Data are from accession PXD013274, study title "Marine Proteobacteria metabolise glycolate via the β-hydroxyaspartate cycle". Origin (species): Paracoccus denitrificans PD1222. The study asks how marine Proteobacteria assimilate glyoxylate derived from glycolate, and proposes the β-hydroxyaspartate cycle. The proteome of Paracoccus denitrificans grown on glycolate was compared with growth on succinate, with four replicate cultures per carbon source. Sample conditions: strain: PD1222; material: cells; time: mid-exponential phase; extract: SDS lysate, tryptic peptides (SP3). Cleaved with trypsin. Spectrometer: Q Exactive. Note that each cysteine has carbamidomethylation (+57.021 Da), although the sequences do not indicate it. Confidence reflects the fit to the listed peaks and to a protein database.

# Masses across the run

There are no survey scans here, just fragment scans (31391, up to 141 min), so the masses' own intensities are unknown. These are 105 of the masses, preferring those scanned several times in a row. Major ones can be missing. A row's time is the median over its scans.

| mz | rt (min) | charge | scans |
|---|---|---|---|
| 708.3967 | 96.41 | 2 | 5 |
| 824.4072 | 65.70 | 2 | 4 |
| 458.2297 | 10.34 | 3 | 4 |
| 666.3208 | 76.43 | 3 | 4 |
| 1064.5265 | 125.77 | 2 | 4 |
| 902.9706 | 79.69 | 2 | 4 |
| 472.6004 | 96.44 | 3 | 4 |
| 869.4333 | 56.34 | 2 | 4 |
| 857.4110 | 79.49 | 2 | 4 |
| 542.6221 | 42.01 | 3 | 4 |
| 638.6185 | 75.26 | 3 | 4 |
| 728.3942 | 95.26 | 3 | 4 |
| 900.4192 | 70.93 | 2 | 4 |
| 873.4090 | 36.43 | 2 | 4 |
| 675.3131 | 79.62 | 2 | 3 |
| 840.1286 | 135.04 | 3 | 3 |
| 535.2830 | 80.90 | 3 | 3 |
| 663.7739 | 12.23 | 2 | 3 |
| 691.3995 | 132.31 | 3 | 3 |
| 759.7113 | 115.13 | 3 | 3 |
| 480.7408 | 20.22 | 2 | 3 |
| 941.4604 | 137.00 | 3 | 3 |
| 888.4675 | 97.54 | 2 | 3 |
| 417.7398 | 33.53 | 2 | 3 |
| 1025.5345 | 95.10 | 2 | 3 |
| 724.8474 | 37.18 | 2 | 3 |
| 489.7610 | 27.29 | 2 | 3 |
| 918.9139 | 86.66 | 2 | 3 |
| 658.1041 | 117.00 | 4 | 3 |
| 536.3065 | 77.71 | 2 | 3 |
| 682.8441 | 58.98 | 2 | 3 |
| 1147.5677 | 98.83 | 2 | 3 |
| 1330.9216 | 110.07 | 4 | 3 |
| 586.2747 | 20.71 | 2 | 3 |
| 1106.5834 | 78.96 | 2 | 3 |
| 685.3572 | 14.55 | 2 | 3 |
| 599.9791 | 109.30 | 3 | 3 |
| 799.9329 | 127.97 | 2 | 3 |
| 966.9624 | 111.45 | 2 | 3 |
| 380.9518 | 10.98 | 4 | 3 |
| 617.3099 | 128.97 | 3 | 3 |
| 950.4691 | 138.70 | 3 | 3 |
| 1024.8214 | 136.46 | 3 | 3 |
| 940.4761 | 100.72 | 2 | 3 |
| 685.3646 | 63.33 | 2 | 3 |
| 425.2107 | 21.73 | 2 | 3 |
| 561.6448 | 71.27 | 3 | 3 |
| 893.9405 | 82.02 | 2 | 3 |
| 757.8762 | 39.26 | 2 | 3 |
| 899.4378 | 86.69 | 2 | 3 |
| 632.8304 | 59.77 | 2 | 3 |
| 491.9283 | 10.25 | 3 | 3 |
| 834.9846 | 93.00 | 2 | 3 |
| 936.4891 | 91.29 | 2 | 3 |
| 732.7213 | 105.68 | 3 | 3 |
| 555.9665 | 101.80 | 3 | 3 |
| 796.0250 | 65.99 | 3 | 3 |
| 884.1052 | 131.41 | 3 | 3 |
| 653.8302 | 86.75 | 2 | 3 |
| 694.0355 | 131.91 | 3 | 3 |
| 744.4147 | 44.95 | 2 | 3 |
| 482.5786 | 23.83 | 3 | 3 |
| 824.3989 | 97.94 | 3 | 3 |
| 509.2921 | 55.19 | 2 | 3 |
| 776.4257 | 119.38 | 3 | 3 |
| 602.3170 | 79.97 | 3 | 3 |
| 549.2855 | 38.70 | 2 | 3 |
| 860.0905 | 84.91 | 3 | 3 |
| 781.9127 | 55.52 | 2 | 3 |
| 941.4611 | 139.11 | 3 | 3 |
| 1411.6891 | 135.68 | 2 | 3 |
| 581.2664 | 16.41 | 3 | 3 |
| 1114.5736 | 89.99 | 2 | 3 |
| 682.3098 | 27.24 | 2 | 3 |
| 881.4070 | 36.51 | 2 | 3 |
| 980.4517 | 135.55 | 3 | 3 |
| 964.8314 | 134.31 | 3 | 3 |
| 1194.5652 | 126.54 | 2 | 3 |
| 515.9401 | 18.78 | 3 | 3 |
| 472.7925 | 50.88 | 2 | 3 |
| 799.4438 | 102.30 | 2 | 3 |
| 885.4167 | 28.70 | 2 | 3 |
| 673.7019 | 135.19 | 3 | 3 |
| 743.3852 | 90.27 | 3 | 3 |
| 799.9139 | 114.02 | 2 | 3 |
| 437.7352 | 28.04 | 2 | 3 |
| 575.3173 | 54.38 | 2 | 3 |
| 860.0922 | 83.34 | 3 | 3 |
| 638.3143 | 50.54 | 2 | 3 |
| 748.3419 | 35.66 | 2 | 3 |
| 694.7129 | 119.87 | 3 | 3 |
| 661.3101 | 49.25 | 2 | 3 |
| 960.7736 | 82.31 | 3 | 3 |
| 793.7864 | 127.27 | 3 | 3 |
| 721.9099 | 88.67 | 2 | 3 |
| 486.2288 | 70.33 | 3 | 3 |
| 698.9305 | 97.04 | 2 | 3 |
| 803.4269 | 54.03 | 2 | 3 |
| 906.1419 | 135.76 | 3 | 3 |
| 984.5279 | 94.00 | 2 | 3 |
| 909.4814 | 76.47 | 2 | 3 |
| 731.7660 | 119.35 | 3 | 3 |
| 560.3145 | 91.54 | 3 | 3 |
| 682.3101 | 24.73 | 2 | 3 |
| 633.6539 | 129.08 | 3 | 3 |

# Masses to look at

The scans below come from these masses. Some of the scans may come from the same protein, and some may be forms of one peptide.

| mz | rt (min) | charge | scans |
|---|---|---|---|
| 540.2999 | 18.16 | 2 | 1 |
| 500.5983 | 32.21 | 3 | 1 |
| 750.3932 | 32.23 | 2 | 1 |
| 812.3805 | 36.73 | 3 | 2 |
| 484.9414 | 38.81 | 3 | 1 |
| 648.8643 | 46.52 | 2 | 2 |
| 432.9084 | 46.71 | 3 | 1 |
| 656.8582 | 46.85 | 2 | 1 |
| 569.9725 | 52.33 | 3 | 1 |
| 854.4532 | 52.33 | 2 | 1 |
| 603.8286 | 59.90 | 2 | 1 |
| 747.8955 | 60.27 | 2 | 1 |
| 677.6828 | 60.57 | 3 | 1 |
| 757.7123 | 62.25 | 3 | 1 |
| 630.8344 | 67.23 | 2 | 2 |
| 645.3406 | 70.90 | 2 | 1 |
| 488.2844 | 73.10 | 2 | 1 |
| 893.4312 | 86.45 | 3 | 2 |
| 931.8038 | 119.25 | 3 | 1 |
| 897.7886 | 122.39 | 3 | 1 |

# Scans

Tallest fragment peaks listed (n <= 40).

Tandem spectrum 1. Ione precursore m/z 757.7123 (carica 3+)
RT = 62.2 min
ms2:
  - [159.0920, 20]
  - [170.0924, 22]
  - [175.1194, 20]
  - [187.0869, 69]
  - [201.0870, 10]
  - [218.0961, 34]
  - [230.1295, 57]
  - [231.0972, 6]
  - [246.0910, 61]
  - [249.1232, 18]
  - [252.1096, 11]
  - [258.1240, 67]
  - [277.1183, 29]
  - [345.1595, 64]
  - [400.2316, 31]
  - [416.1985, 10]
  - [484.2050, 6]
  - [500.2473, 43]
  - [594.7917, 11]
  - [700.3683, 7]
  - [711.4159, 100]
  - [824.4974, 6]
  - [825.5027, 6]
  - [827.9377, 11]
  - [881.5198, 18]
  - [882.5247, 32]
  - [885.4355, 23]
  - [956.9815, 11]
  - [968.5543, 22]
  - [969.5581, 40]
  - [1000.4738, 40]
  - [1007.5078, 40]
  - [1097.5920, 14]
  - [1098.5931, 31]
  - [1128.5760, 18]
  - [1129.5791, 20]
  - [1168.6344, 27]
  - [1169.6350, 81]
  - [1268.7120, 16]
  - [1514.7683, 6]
Assignment: AWTEEAALSAIKDGAEKPGNAAA, probable
Identified fragments: y6 (500.2473), y10 (885.4355), y11 (1000.4738), y12 (1128.5760), y15 2+ (700.3683), y18 2+ (827.9377), y20 2+ (956.9815), y21 2+ (1007.5078), b2 (258.1240), b15 (1514.7683), a2 (230.1295), Imm-W (159.0920), y12 M+1 (1129.5791)

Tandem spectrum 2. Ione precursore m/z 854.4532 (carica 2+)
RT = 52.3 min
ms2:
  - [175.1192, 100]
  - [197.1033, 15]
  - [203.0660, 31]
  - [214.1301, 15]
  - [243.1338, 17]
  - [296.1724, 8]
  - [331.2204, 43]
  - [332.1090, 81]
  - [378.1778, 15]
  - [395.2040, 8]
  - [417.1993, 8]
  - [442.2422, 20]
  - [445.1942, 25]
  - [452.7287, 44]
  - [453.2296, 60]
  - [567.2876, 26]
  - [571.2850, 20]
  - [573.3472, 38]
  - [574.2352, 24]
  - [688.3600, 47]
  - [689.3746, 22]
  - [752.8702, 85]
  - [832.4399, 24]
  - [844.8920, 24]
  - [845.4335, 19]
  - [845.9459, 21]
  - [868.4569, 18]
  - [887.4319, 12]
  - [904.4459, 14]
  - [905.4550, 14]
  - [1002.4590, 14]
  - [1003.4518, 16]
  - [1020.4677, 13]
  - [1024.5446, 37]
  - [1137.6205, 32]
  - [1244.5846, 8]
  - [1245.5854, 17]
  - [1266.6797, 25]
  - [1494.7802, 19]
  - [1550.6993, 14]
Assignment: GRVEELGVTSATIGYR, probable
Identified fragments: y1 (175.1192), y3 (395.2040), y8 (868.4569), y10 (1024.5446), y11 (1137.6205), y12 (1266.6797), y14 (1494.7802), b2 (214.1301), b4 (442.2422), b5 (571.2850), y3-NH3 (378.1778), b2-NH3 (197.1033), b3-NH3 (296.1724), parent-NH3 2+ (845.9459)
Apparently also in the isolation window: SDEIEIDTDDLERR, charge 2, m/z 853.40; its peaks: b2 (203.0660), y2 (331.2204), b3 (332.1090), b4 (445.1942), y4 (573.3472), b5 (574.2352), y7 (904.4459)

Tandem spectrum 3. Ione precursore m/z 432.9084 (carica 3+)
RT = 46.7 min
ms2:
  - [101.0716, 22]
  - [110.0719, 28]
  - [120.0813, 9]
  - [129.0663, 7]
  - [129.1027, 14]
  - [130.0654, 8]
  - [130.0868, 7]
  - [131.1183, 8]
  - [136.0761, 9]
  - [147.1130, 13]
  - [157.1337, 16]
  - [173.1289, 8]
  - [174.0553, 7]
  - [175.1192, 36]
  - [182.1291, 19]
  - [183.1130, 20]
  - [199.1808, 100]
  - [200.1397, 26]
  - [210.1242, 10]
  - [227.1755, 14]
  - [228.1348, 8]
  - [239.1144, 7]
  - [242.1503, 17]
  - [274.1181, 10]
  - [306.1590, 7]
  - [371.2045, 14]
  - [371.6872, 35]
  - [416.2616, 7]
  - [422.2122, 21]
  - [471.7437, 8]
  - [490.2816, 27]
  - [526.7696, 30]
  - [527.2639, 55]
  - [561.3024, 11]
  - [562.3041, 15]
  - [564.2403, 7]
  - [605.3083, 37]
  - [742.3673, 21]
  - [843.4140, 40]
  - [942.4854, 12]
Assignment: LIQVTHDALMR, confident
Identified fragments: y1 (175.1192), y2 (306.1590), y3 2+ (210.1242), y4 (490.2816), y5 (605.3083), y6 (742.3673), y6 2+ (371.6872), y7 (843.4140), y7 2+ (422.2122), y8 (942.4854), y8 2+ (471.7437), b2 (227.1755), y9-H2O 2+ (526.7696), y9-NH3 2+ (527.2639), a2 (199.1808), internal QV-CO (200.1397), internal QV (228.1348), internal TH (239.1144), internal IQ (242.1503), Imm-Q (101.0716), Imm-H (110.0719)

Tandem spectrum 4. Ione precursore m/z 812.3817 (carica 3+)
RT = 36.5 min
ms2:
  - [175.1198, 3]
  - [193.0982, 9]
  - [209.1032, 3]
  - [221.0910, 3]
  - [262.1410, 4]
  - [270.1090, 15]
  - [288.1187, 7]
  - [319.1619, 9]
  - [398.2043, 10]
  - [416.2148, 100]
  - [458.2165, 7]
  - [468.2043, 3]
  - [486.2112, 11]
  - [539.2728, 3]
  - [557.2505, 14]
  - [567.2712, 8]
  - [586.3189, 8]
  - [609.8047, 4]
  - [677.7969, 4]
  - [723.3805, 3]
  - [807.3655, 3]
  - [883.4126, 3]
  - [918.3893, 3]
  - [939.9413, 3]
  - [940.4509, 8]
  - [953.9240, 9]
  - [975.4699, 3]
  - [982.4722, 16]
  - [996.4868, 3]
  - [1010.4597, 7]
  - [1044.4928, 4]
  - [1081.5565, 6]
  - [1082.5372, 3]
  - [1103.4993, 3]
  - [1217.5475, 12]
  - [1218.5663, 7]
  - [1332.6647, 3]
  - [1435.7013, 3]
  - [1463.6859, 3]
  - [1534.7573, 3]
Assignment: GYQHASCISVNHVVCHGIPGDK, confident
Identified fragments: y2 (262.1410), y3 (319.1619), y4 (416.2148), y6 (586.3189), y7 (723.3805), y8 (883.4126), y9 (982.4722), y10 (1081.5565), y11 2+ (609.8047), y12 (1332.6647), y17 2+ (939.9413), y18 2+ (975.4699), b2 (221.0910), b4 (486.2112), b5 (557.2505), b10 (1103.4993), b11 (1217.5475), b12 2+ (677.7969), b17 2+ (953.9240), b18 2+ (1010.4597), y4-H2O (398.2043), b4-H2O (468.2043), a2 (193.0982), a4 (458.2165), internal HA (209.1032), internal PGD (270.1090)

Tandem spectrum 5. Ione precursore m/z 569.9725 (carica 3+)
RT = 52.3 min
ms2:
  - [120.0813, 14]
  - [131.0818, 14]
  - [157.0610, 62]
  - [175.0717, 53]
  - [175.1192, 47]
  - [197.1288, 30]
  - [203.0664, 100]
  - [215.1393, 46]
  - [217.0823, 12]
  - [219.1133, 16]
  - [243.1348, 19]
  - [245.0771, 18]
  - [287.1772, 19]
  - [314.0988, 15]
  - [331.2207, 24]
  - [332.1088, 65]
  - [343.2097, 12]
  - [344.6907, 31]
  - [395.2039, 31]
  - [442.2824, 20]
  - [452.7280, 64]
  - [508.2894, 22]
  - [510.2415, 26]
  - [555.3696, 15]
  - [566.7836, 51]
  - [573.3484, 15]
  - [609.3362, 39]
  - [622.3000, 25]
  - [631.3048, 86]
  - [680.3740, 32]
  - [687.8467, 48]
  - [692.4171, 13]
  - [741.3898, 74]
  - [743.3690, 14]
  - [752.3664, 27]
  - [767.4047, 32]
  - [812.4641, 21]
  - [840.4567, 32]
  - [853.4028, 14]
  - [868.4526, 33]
Same neutral mass as scan 2, at another charge and at about the same time. Shared peaks include scan 2's y1, y3 and y8.
Assignment: GRVEELGVTSATIGYR, confident
Identified fragments: y1 (175.1192), y3 (395.2039), y4 (508.2894), y5 (609.3362), y6 (680.3740), y7 (767.4047), y8 (868.4526), b7 (741.3898), b8 (840.4567), a8 (812.4641)

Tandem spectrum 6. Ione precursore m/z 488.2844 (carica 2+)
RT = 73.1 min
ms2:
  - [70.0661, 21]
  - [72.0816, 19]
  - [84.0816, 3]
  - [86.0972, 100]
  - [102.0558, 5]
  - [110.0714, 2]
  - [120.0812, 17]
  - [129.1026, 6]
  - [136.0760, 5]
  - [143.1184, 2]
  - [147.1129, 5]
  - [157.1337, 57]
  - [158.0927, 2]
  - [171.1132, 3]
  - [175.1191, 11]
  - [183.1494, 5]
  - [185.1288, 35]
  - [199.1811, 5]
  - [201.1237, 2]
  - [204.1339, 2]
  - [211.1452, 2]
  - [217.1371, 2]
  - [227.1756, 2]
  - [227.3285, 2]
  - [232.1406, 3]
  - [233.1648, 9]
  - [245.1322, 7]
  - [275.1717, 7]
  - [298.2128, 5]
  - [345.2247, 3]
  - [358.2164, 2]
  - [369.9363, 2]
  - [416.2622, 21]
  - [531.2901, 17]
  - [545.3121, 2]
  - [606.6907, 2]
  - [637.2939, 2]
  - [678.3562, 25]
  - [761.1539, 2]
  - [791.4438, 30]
Assignment: AILFDAGLR, confident
Identified fragments: y1 (175.1191), y3 (345.2247), y4 (416.2622), y5 (531.2901), y6 (678.3562), y7 (791.4438), b2 (185.1288), b3 (298.2128), y1-NH3 (158.0927), a2 (157.1337), internal GL-CO (143.1184), internal GL (171.1132), internal IL-CO (199.1811), internal IL (227.1756), Imm-L/I (86.0972), Imm-F (120.0812)

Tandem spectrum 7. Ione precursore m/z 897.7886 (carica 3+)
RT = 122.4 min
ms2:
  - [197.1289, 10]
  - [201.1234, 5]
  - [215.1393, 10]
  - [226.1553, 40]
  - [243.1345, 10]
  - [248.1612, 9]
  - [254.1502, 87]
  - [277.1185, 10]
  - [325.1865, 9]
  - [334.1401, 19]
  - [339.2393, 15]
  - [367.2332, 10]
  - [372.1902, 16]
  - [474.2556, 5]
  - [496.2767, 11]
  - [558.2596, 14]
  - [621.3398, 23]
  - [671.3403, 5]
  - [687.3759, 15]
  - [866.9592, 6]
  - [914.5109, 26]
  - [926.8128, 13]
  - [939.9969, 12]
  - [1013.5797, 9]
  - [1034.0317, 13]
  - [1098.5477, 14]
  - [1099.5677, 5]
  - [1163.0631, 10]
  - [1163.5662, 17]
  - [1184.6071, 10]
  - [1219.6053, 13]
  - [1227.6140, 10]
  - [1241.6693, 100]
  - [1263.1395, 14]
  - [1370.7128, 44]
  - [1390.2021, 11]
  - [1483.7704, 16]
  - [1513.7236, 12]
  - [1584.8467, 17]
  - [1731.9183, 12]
Assignment: GPVLEEGMFFTIEPMVNLGRPETK, confident
Identified fragments: y2 (248.1612), y4 (474.2556), y6 (687.3759), y8 (914.5109), y9 (1013.5797), y11 (1241.6693), y11 2+ (621.3398), y12 (1370.7128), y14 (1584.8467), y15 (1731.9183), y16 2+ (939.9969), y18 2+ (1034.0317), y19 2+ (1098.5477), y20 2+ (1163.0631), y21 2+ (1219.6053), b3 (254.1502), b4 (367.2332), b5 (496.2767), a3 (226.1553), a4 (339.2393), internal PV (197.1289), internal TI (215.1393), internal LE (243.1345), y20 2+ M+1 (1163.5662)

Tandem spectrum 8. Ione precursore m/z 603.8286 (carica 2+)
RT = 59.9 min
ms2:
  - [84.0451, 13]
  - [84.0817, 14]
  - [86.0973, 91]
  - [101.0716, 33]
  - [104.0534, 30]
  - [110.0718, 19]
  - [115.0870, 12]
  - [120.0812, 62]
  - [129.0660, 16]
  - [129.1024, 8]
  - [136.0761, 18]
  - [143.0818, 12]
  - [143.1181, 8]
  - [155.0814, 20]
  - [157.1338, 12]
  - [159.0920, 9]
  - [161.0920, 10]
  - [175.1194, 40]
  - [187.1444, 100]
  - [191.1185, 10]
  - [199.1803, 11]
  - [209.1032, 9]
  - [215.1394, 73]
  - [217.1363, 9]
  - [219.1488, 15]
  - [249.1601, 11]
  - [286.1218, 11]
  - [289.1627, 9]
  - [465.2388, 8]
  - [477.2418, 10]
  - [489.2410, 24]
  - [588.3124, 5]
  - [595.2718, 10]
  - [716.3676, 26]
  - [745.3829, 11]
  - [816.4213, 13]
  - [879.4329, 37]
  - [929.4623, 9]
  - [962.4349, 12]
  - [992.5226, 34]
Assignment: TLLYNIAENR, confident
Identified fragments: y1 (175.1194), y2 (289.1627), y4 (489.2410), y6 (716.3676), y7 (879.4329), y8 (992.5226), b2 (215.1394), a2 (187.1444), Imm-E-H2O (84.0451), Imm-L/I (86.0973), Imm-Y (136.0761)

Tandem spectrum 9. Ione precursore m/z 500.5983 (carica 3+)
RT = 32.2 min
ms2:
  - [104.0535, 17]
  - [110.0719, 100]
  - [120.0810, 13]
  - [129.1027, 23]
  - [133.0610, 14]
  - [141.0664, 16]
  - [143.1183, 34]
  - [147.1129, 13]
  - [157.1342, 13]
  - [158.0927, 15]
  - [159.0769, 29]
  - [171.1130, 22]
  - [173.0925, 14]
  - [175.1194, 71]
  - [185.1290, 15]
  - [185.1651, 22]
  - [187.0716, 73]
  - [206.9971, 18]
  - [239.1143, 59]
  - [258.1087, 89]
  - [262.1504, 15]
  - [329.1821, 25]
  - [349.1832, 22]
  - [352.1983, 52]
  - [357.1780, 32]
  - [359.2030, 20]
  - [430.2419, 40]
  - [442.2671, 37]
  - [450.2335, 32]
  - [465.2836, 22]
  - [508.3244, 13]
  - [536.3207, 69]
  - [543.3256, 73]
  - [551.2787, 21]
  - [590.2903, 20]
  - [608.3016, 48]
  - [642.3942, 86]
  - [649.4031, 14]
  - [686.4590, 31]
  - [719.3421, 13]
Assignment: THILAIDQGTTSSR, confident
Identified fragments: y1 (175.1194), y2 (262.1504), y3 (349.1832), y4 (450.2335), y5 (551.2787), y6 (608.3016), b2 (239.1143), b3 (352.1983), b4 (465.2836), b5 (536.3207), b6 (649.4031), y1-NH3 (158.0927), y6-H2O (590.2903), a5 (508.3244), internal GT-H2O (141.0664), internal LA-CO (157.1342), internal GT (159.0769), internal LA (185.1290), internal IDQ (357.1780), Imm-H (110.0719)

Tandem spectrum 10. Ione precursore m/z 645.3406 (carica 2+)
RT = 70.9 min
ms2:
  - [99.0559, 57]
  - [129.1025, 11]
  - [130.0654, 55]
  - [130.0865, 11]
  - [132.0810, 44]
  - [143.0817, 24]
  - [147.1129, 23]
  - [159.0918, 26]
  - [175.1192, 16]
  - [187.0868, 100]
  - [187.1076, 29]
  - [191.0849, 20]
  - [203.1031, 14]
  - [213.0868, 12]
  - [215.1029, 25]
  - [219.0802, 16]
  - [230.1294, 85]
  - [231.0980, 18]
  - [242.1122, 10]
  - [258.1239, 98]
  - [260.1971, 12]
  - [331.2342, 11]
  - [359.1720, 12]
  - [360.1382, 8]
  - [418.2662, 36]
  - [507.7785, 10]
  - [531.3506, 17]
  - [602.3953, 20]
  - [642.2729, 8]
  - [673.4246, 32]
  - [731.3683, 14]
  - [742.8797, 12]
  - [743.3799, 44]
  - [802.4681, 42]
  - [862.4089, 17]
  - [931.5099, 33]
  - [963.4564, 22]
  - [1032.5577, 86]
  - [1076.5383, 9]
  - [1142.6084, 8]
Assignment: AWTEEAALSAIK, confident
Identified fragments: y1 (147.1129), y2 (260.1971), y3 (331.2342), y4 (418.2662), y5 (531.3506), y7 (673.4246), y8 (802.4681), y9 (931.5099), y10 (1032.5577), b2 (258.1239), b3 (359.1720), y1-H2O (129.1025), y1-NH3 (130.0865), y10-H2O 2+ (507.7785), a2 (230.1294), internal AA (143.0817), internal TE-CO (203.1031), internal TE-H2O (213.0868), internal TE (231.0980), internal TEE (360.1382), Imm-W (159.0918)

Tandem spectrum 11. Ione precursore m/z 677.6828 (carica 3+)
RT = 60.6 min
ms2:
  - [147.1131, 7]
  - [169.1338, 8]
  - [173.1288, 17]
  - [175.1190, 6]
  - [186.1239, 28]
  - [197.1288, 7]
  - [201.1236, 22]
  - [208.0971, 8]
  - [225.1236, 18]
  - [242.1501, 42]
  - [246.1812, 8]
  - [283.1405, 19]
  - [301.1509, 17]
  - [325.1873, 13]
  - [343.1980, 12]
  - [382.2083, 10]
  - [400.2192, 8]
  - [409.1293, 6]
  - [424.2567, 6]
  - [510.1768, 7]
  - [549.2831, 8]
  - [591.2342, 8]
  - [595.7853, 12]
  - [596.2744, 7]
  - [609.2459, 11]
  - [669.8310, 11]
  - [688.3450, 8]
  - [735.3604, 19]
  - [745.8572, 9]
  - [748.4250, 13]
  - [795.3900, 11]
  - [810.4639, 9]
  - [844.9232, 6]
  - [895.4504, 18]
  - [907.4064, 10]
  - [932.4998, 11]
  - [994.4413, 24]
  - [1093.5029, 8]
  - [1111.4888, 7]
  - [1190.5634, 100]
Assignment: IQTVVDGKPVSGDWTICR, confident
Identified fragments: y1 (175.1190), y4 (549.2831), y5 (735.3604), y7 (907.4064), y8 (994.4413), y9 (1093.5029), y10 (1190.5634), y10 2+ (595.7853), y12 2+ (688.3450), y13 2+ (745.8572), y14 2+ (795.3900), y15 2+ (844.9232), y16 2+ (895.4504), b2 (242.1501), b3 (343.1980), b2-NH3 (225.1236), b3-H2O (325.1873), b4-H2O (424.2567), internal PV-CO (169.1338), internal TV-CO (173.1288), internal GK (186.1239), internal PV (197.1288), internal TV (201.1236), internal DGK (301.1509), internal VDGK (400.2192)

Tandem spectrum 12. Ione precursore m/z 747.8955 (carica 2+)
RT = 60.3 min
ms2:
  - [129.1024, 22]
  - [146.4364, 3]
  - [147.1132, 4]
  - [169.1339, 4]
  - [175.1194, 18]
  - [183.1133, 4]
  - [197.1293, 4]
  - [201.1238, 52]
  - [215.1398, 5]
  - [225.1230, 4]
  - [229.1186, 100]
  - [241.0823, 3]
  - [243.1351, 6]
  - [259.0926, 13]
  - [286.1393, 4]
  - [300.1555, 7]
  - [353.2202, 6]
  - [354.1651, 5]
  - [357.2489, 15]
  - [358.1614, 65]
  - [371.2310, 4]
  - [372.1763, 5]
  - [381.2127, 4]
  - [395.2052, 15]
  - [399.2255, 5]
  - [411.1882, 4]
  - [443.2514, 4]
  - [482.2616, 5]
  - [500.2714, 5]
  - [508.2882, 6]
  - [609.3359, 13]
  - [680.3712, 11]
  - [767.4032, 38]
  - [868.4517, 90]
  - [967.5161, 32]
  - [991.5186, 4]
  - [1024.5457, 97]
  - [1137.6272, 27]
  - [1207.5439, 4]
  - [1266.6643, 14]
Relative to scan 2, the neutral mass is about 213.12 Da lighter. Shared peaks include scan 2's y1, y3, y8, y10, y11 and y12. Moved by the same mass: scan 2's b5 to 358.1614 (b3 here).
Assignment: VEELGVTSATIGYR, confident
Identified fragments: y1 (175.1194), y3 (395.2052), y4 (508.2882), y5 (609.3359), y6 (680.3712), y7 (767.4032), y8 (868.4517), y9 (967.5161), y10 (1024.5457), y11 (1137.6272), y12 (1266.6643), b2 (229.1186), b3 (358.1614), a2 (201.1238), internal TI-H2O (197.1293), internal TI (215.1398), internal EL-H2O (225.1230), internal EE-H2O (241.0823), internal EL (243.1351), internal EE (259.0926), internal ELG (300.1555), internal EEL-H2O (354.1651), internal LGVT (371.2310), internal EEL (372.1763), internal ELGV (399.2255)

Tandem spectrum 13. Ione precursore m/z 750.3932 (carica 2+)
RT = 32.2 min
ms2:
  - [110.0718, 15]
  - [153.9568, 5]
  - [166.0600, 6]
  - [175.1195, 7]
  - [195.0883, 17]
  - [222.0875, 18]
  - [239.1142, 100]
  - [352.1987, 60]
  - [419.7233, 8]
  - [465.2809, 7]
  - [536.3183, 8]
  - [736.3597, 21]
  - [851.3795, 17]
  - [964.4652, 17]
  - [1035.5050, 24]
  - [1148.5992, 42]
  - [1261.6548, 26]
The same neutral mass as scan 9, in a different charge state and at about the same time. The peaks in common include scan 9's b2, b3, b4, b5 and y1.
Assignment: THILAIDQGTTSSR, confident
Identified fragments: y1 (175.1195), y7 (736.3597), y8 (851.3795), y9 (964.4652), y10 (1035.5050), y11 (1148.5992), y12 (1261.6548), b2 (239.1142), b3 (352.1987), b4 (465.2809), b5 (536.3183), Imm-H (110.0718)

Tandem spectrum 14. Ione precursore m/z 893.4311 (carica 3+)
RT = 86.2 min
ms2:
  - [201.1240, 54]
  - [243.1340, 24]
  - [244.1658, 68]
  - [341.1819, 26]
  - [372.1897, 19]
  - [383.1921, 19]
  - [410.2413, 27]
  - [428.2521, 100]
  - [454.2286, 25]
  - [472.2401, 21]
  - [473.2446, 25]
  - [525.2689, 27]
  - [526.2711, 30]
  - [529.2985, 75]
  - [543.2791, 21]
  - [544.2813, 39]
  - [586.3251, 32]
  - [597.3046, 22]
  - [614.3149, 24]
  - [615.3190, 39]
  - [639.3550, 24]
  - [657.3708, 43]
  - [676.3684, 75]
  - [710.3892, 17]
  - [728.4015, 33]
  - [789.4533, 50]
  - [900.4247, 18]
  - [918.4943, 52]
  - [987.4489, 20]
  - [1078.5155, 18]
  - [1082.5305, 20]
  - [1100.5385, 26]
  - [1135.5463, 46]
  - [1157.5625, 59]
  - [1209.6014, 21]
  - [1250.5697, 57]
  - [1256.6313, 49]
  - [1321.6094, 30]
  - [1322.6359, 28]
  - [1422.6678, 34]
Assignment: SLSAQFEHSIGVTADGCEIFTPSPK, confident
Identified fragments: y2 (244.1658), y4 (428.2521), y5 (529.2985), y6 (676.3684), y7 (789.4533), y8 (918.4943), y9 (1078.5155), y10 (1135.5463), y11 (1250.5697), y12 (1321.6094), y13 (1422.6678), b2 (201.1240), b8 (900.4247), b9 (987.4489), b10 (1100.5385), b11 (1157.5625), b12 (1256.6313), y4-H2O (410.2413), b4-H2O (341.1819), b10-H2O (1082.5305), internal EI (243.1340), internal TPSP (383.1921)

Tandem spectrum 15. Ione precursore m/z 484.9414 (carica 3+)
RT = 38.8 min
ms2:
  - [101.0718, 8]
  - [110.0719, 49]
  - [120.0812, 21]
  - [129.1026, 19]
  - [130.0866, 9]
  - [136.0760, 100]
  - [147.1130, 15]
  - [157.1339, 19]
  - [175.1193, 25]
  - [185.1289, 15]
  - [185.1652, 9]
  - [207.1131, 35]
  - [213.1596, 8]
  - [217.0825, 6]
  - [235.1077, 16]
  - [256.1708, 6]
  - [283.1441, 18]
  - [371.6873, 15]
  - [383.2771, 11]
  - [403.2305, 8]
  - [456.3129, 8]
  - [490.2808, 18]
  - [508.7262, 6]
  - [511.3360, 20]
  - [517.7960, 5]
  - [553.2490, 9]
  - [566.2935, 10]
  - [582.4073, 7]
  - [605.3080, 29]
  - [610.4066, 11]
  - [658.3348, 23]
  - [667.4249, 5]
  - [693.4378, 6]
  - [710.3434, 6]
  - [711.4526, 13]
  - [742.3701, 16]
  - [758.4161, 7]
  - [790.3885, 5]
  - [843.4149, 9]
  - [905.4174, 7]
Compared with scan 3, the neutral mass is about 156.10 Da heavier. Shared peaks include scan 3's y1, y4, y5, y6, y6 2+ and y7. Shifted by that mass: that scan's b2 to 383.2771 (b3 here).
Assignment: RLIQVTHDALMR, confident
Identified fragments: y1 (175.1193), y4 (490.2808), y5 (605.3080), y6 (742.3701), y6 2+ (371.6873), y7 (843.4149), b3 (383.2771), b4 (511.3360), b4 2+ (256.1708), b5 (610.4066), b6 (711.4526), b9 2+ (517.7960), b6-H2O (693.4378), a5 (582.4073), Imm-Q (101.0718), Imm-H (110.0719)

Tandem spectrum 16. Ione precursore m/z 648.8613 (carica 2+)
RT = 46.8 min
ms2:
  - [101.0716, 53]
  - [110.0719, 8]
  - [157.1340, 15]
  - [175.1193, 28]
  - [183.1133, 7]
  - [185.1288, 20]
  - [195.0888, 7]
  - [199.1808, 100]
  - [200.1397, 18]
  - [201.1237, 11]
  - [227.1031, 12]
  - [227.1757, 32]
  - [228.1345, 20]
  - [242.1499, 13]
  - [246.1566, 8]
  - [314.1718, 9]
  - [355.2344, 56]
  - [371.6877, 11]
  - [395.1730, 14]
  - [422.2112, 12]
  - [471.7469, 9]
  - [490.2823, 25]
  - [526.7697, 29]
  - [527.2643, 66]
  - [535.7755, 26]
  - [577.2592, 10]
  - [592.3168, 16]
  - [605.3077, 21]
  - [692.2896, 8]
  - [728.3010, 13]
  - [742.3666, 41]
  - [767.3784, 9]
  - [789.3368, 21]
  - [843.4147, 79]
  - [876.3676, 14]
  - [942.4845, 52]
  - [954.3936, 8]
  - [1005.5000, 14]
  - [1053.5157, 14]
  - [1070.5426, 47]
Same neutral mass as scan 3, at another charge and at about the same time. Shared peaks include that scan's y4, y5, y6, y6 2+, y7, y7 2+, y8 and y8 2+.
Assignment: LIQVTHDALMR, confident
Identified fragments: y1 (175.1193), y4 (490.2823), y5 (605.3077), y6 (742.3666), y6 2+ (371.6877), y7 (843.4147), y7 2+ (422.2112), y8 (942.4845), y8 2+ (471.7469), y9 (1070.5426), y9 2+ (535.7755), y10 2+ (592.3168), b2 (227.1757), b3 (355.2344), y9-NH3 (1053.5157), y9-H2O 2+ (526.7697), y9-NH3 2+ (527.2643), a2 (199.1808), internal AL-CO (157.1340), internal VT-H2O (183.1133), internal AL (185.1288), internal QV-CO (200.1397), internal VT (201.1237), internal QV (228.1345), internal IQ (242.1499), Imm-Q (101.0716), Imm-H (110.0719)
Apparently also in the isolation window: GHDVGFDPEISPDSDEAR, charge 3, m/z 648.29; its peaks: b2 (195.0888), y2 (246.1566), y5 (577.2592), y6 (692.2896), b7 (728.3010), y7 (789.3368), y8 (876.3676), b9 (954.3936)

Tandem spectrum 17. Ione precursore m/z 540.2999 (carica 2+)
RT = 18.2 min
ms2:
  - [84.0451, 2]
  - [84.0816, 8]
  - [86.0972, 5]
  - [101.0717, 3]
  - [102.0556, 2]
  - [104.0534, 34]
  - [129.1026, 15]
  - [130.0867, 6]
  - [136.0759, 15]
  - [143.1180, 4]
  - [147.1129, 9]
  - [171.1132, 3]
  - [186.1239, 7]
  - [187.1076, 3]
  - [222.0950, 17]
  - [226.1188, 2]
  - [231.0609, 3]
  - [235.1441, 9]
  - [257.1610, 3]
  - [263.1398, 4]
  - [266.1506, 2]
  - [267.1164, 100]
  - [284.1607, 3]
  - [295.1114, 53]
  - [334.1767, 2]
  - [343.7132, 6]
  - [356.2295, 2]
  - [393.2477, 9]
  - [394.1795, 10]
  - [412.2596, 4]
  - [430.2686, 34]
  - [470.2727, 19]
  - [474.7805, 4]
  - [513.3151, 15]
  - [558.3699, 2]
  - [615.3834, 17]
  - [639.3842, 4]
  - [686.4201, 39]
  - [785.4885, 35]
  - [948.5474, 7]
Assignment: MYVAGKPSVK, confident
Identified fragments: y1 (147.1129), y4 (430.2686), y6 (615.3834), y7 (686.4201), y7 2+ (343.7132), y8 (785.4885), y8 2+ (393.2477), y9 (948.5474), y9 2+ (474.7805), b2 (295.1114), b3 (394.1795), y1-H2O (129.1026), y1-NH3 (130.0867), y4-H2O (412.2596), a2 (267.1164), internal VA-CO (143.1180), internal VA (171.1132), internal GK (186.1239), internal SV (187.1076), internal YV-CO (235.1441), internal AGK (257.1610), internal YV (263.1398), internal PSV-H2O (266.1506), internal PSV (284.1607), internal YVA (334.1767), internal VAGK (356.2295), Imm-K-NH3 (84.0816), Imm-M (104.0534), Imm-Y (136.0759)

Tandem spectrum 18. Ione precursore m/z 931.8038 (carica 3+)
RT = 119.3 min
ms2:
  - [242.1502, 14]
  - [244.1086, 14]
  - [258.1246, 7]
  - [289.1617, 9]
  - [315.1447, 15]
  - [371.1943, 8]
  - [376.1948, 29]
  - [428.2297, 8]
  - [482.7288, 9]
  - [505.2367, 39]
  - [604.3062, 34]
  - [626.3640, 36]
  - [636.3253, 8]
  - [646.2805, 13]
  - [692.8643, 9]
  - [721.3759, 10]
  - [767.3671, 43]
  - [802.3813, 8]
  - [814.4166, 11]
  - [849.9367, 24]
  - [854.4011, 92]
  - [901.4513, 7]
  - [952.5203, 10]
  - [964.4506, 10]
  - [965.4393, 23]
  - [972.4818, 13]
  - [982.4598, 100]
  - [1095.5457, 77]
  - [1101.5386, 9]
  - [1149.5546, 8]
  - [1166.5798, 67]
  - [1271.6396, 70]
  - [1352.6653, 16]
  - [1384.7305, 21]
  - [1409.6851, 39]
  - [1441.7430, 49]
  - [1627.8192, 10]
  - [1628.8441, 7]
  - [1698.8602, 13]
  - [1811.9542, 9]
Assignment: GIEAVRPGATFGDIGWAIQSYVESNR, confident
Identified fragments: y2 (289.1617), y3 (376.1948), y4 (505.2367), y5 (604.3062), y6 (767.3671), y7 (854.4011), y8 (982.4598), y9 (1095.5457), y10 (1166.5798), y11 (1352.6653), y12 (1409.6851), b4 (371.1943), b6 (626.3640), b10 (952.5203), b13 (1271.6396), b13 2+ (636.3253), b14 (1384.7305), b14 2+ (692.8643), b15 (1441.7430), b15 2+ (721.3759), b16 (1627.8192), b16 2+ (814.4166), b17 (1698.8602), b17 2+ (849.9367), b18 (1811.9542), y8-H2O (964.4506), y8-NH3 (965.4393), y8-H2O 2+ (482.7288), y10-NH3 (1149.5546), internal IQ (242.1502), internal GW (244.1086), internal WA (258.1246), internal GWA (315.1447), internal IGWA (428.2297)

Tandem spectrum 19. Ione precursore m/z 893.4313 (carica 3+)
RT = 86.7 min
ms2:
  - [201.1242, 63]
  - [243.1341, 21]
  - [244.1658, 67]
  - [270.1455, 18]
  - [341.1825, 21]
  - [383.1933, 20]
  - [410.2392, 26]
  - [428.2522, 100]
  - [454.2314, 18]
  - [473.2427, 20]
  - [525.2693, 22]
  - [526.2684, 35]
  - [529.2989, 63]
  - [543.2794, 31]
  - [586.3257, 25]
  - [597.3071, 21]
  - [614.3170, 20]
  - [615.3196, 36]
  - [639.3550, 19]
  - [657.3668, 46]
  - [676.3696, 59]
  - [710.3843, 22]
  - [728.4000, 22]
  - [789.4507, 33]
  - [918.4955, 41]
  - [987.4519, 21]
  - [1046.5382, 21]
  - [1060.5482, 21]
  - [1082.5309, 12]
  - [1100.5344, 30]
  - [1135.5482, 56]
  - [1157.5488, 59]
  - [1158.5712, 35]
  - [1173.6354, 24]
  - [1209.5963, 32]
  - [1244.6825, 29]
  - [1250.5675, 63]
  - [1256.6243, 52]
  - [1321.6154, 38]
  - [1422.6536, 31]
Same precursor as scan 14. The peaks in common include scan 14's y5, y6, y7, y8, y10, y11, y12 and y13.
Assignment: SLSAQFEHSIGVTADGCEIFTPSPK, confident
Identified fragments: y2 (244.1658), y4 (428.2522), y5 (529.2989), y6 (676.3696), y7 (789.4507), y8 (918.4955), y10 (1135.5482), y11 (1250.5675), y12 (1321.6154), y13 (1422.6536), b2 (201.1242), b9 (987.4519), b10 (1100.5344), b11 (1157.5488), b12 (1256.6243), y4-H2O (410.2392), b3-H2O (270.1455), b4-H2O (341.1825), b10-H2O (1082.5309), internal EI (243.1341), internal TPSP (383.1933)
Apparently also in the isolation window: DITNVALDAATDVEVLK, charge 2, m/z 893.98; its peaks: b5 (543.2794), b6 (614.3170), y10 (1060.5482), y11 (1173.6354), y12 (1244.6825)

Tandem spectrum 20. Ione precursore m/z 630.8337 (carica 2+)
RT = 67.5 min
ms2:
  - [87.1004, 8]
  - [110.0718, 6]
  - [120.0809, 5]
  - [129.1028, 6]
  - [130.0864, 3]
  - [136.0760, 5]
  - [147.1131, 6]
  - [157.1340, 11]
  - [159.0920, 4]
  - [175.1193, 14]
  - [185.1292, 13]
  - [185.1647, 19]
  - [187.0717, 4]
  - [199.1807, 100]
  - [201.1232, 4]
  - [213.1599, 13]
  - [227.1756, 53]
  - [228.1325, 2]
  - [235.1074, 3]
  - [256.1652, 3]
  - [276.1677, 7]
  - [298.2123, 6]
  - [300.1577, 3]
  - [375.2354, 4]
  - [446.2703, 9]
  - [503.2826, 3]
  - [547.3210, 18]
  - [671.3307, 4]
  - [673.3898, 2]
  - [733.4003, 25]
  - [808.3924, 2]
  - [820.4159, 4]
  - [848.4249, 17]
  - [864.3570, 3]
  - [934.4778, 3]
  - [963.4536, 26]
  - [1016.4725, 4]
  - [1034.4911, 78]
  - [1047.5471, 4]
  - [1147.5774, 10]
Assignment: ILADDWTAVTR, confident
Identified fragments: y1 (175.1193), y2 (276.1677), y3 (375.2354), y4 (446.2703), y5 (547.3210), y6 (733.4003), y7 (848.4249), y8 (963.4536), y9 (1034.4911), y10 (1147.5774), b2 (227.1756), b3 (298.2123), y9-H2O (1016.4725), a2 (199.1807), internal LA-CO (157.1340), internal LA (185.1292), internal AD (187.0717), internal VT (201.1232), internal LAD (300.1577), Imm-W (159.0920)

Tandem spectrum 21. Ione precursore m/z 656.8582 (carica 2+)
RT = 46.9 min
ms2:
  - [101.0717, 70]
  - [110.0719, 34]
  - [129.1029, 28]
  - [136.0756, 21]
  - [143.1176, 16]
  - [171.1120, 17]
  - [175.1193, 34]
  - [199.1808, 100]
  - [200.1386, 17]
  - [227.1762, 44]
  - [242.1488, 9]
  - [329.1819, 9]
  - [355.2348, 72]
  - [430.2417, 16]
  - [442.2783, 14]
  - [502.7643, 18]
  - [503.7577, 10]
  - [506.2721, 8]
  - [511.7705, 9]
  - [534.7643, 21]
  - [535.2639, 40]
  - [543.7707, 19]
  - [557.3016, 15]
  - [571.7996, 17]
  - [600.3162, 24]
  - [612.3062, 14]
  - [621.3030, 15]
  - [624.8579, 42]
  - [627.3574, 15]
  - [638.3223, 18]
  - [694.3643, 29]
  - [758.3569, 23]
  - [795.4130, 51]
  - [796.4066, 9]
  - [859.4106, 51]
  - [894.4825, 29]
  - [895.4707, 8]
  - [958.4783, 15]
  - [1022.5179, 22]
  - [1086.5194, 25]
Against scan 16, this peptide measures about 15.99 Da heavier. Shared peaks include that scan's b2, b3 and y1. Shifted by that mass: that scan's y4 to 506.2721, y5 to 621.3030, y6 to 758.3569, y7 to 859.4106, y8 to 958.4783.
Assignment: LIQVTHDALM[Oxidation]R, likely or LLQVTHDSLMR, unlikely
The fragments do not clearly separate these candidates.
Identified fragments (top candidate): y1 (175.1193), y4 (506.2721), y5 (621.3030), y6 (758.3569), y7 (859.4106), y8 (958.4783), y9 (1086.5194), y9 2+ (543.7707), y10 2+ (600.3162), b2 (227.1762), b3 (355.2348), y4-CH4SO (442.2783), y5-CH4SO (557.3016), y6-CH4SO (694.3643), y7-CH4SO (795.4130), y8-CH4SO (894.4825), y9-CH4SO 2+ (511.7705), y9-H2O 2+ (534.7643), y9-NH3 2+ (535.2639), a2 (199.1808), parent-CH4SO 2+ (624.8579), internal IQ (242.1488), internal QVT (329.1819), Imm-Q (101.0717), Imm-H (110.0719)

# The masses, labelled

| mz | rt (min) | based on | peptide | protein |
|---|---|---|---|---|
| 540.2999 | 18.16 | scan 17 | MYVAGKPSVK | map |
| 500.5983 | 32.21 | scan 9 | THILAIDQGTTSSR | glpK |
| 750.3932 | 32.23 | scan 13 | THILAIDQGTTSSR | glpK |
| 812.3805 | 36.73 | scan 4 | GYQHASCISVNHVVCHGIPGDK | map |
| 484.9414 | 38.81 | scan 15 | RLIQVTHDALMR | map |
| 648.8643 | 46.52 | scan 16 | LIQVTHDALMR | map |
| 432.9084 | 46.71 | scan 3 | LIQVTHDALMR | map |
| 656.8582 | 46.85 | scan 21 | LIQVTHDALM[Oxidation]R (uncertain) | map, if the peptide is right |
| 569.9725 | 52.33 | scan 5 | GRVEELGVTSATIGYR | map |
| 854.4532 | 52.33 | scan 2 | GRVEELGVTSATIGYR | map |
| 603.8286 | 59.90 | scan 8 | TLLYNIAENR | glpK |
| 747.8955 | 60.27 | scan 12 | VEELGVTSATIGYR | map |
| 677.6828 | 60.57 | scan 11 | IQTVVDGKPVSGDWTICR | Uncharacterized protein (A1B922) |
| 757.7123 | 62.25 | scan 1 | AWTEEAALSAIKDGAEKPGNAAA | Uncharacterized protein (A1B922) |
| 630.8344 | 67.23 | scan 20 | ILADDWTAVTR | map |
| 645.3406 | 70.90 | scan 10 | AWTEEAALSAIK | Uncharacterized protein (A1B922) |
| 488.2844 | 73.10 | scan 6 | AILFDAGLR | glpK |
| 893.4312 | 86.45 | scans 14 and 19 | SLSAQFEHSIGVTADGCEIFTPSPK | map |
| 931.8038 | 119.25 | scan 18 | GIEAVRPGATFGDIGWAIQSYVESNR | map |
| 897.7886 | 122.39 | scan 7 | GPVLEEGMFFTIEPMVNLGRPETK | map |

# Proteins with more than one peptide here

- Scans 1, 10 and 11: 3 peptides of Uncharacterized protein (Pden_3950, A1B922). These scans cover residues 49-66 and 100-122 of its 122 residues.
- Scans 2, 3, 4, 5, 7, 12, 14, 15, 16, 17, 18, 19 and 20: 10 peptides of Methionine aminopeptidase (map, A1B3H7). These scans cover residues 64-101, 127-136, 139-176, 207-241 and 244-268 of its 276 residues. Scan 21 may belong here too.
- Scans 6, 8, 9 and 13: 3 peptides of Glycerol kinase (glpK, A1B5B1). These scans cover residues 2-24 and 187-196 of its 495 residues.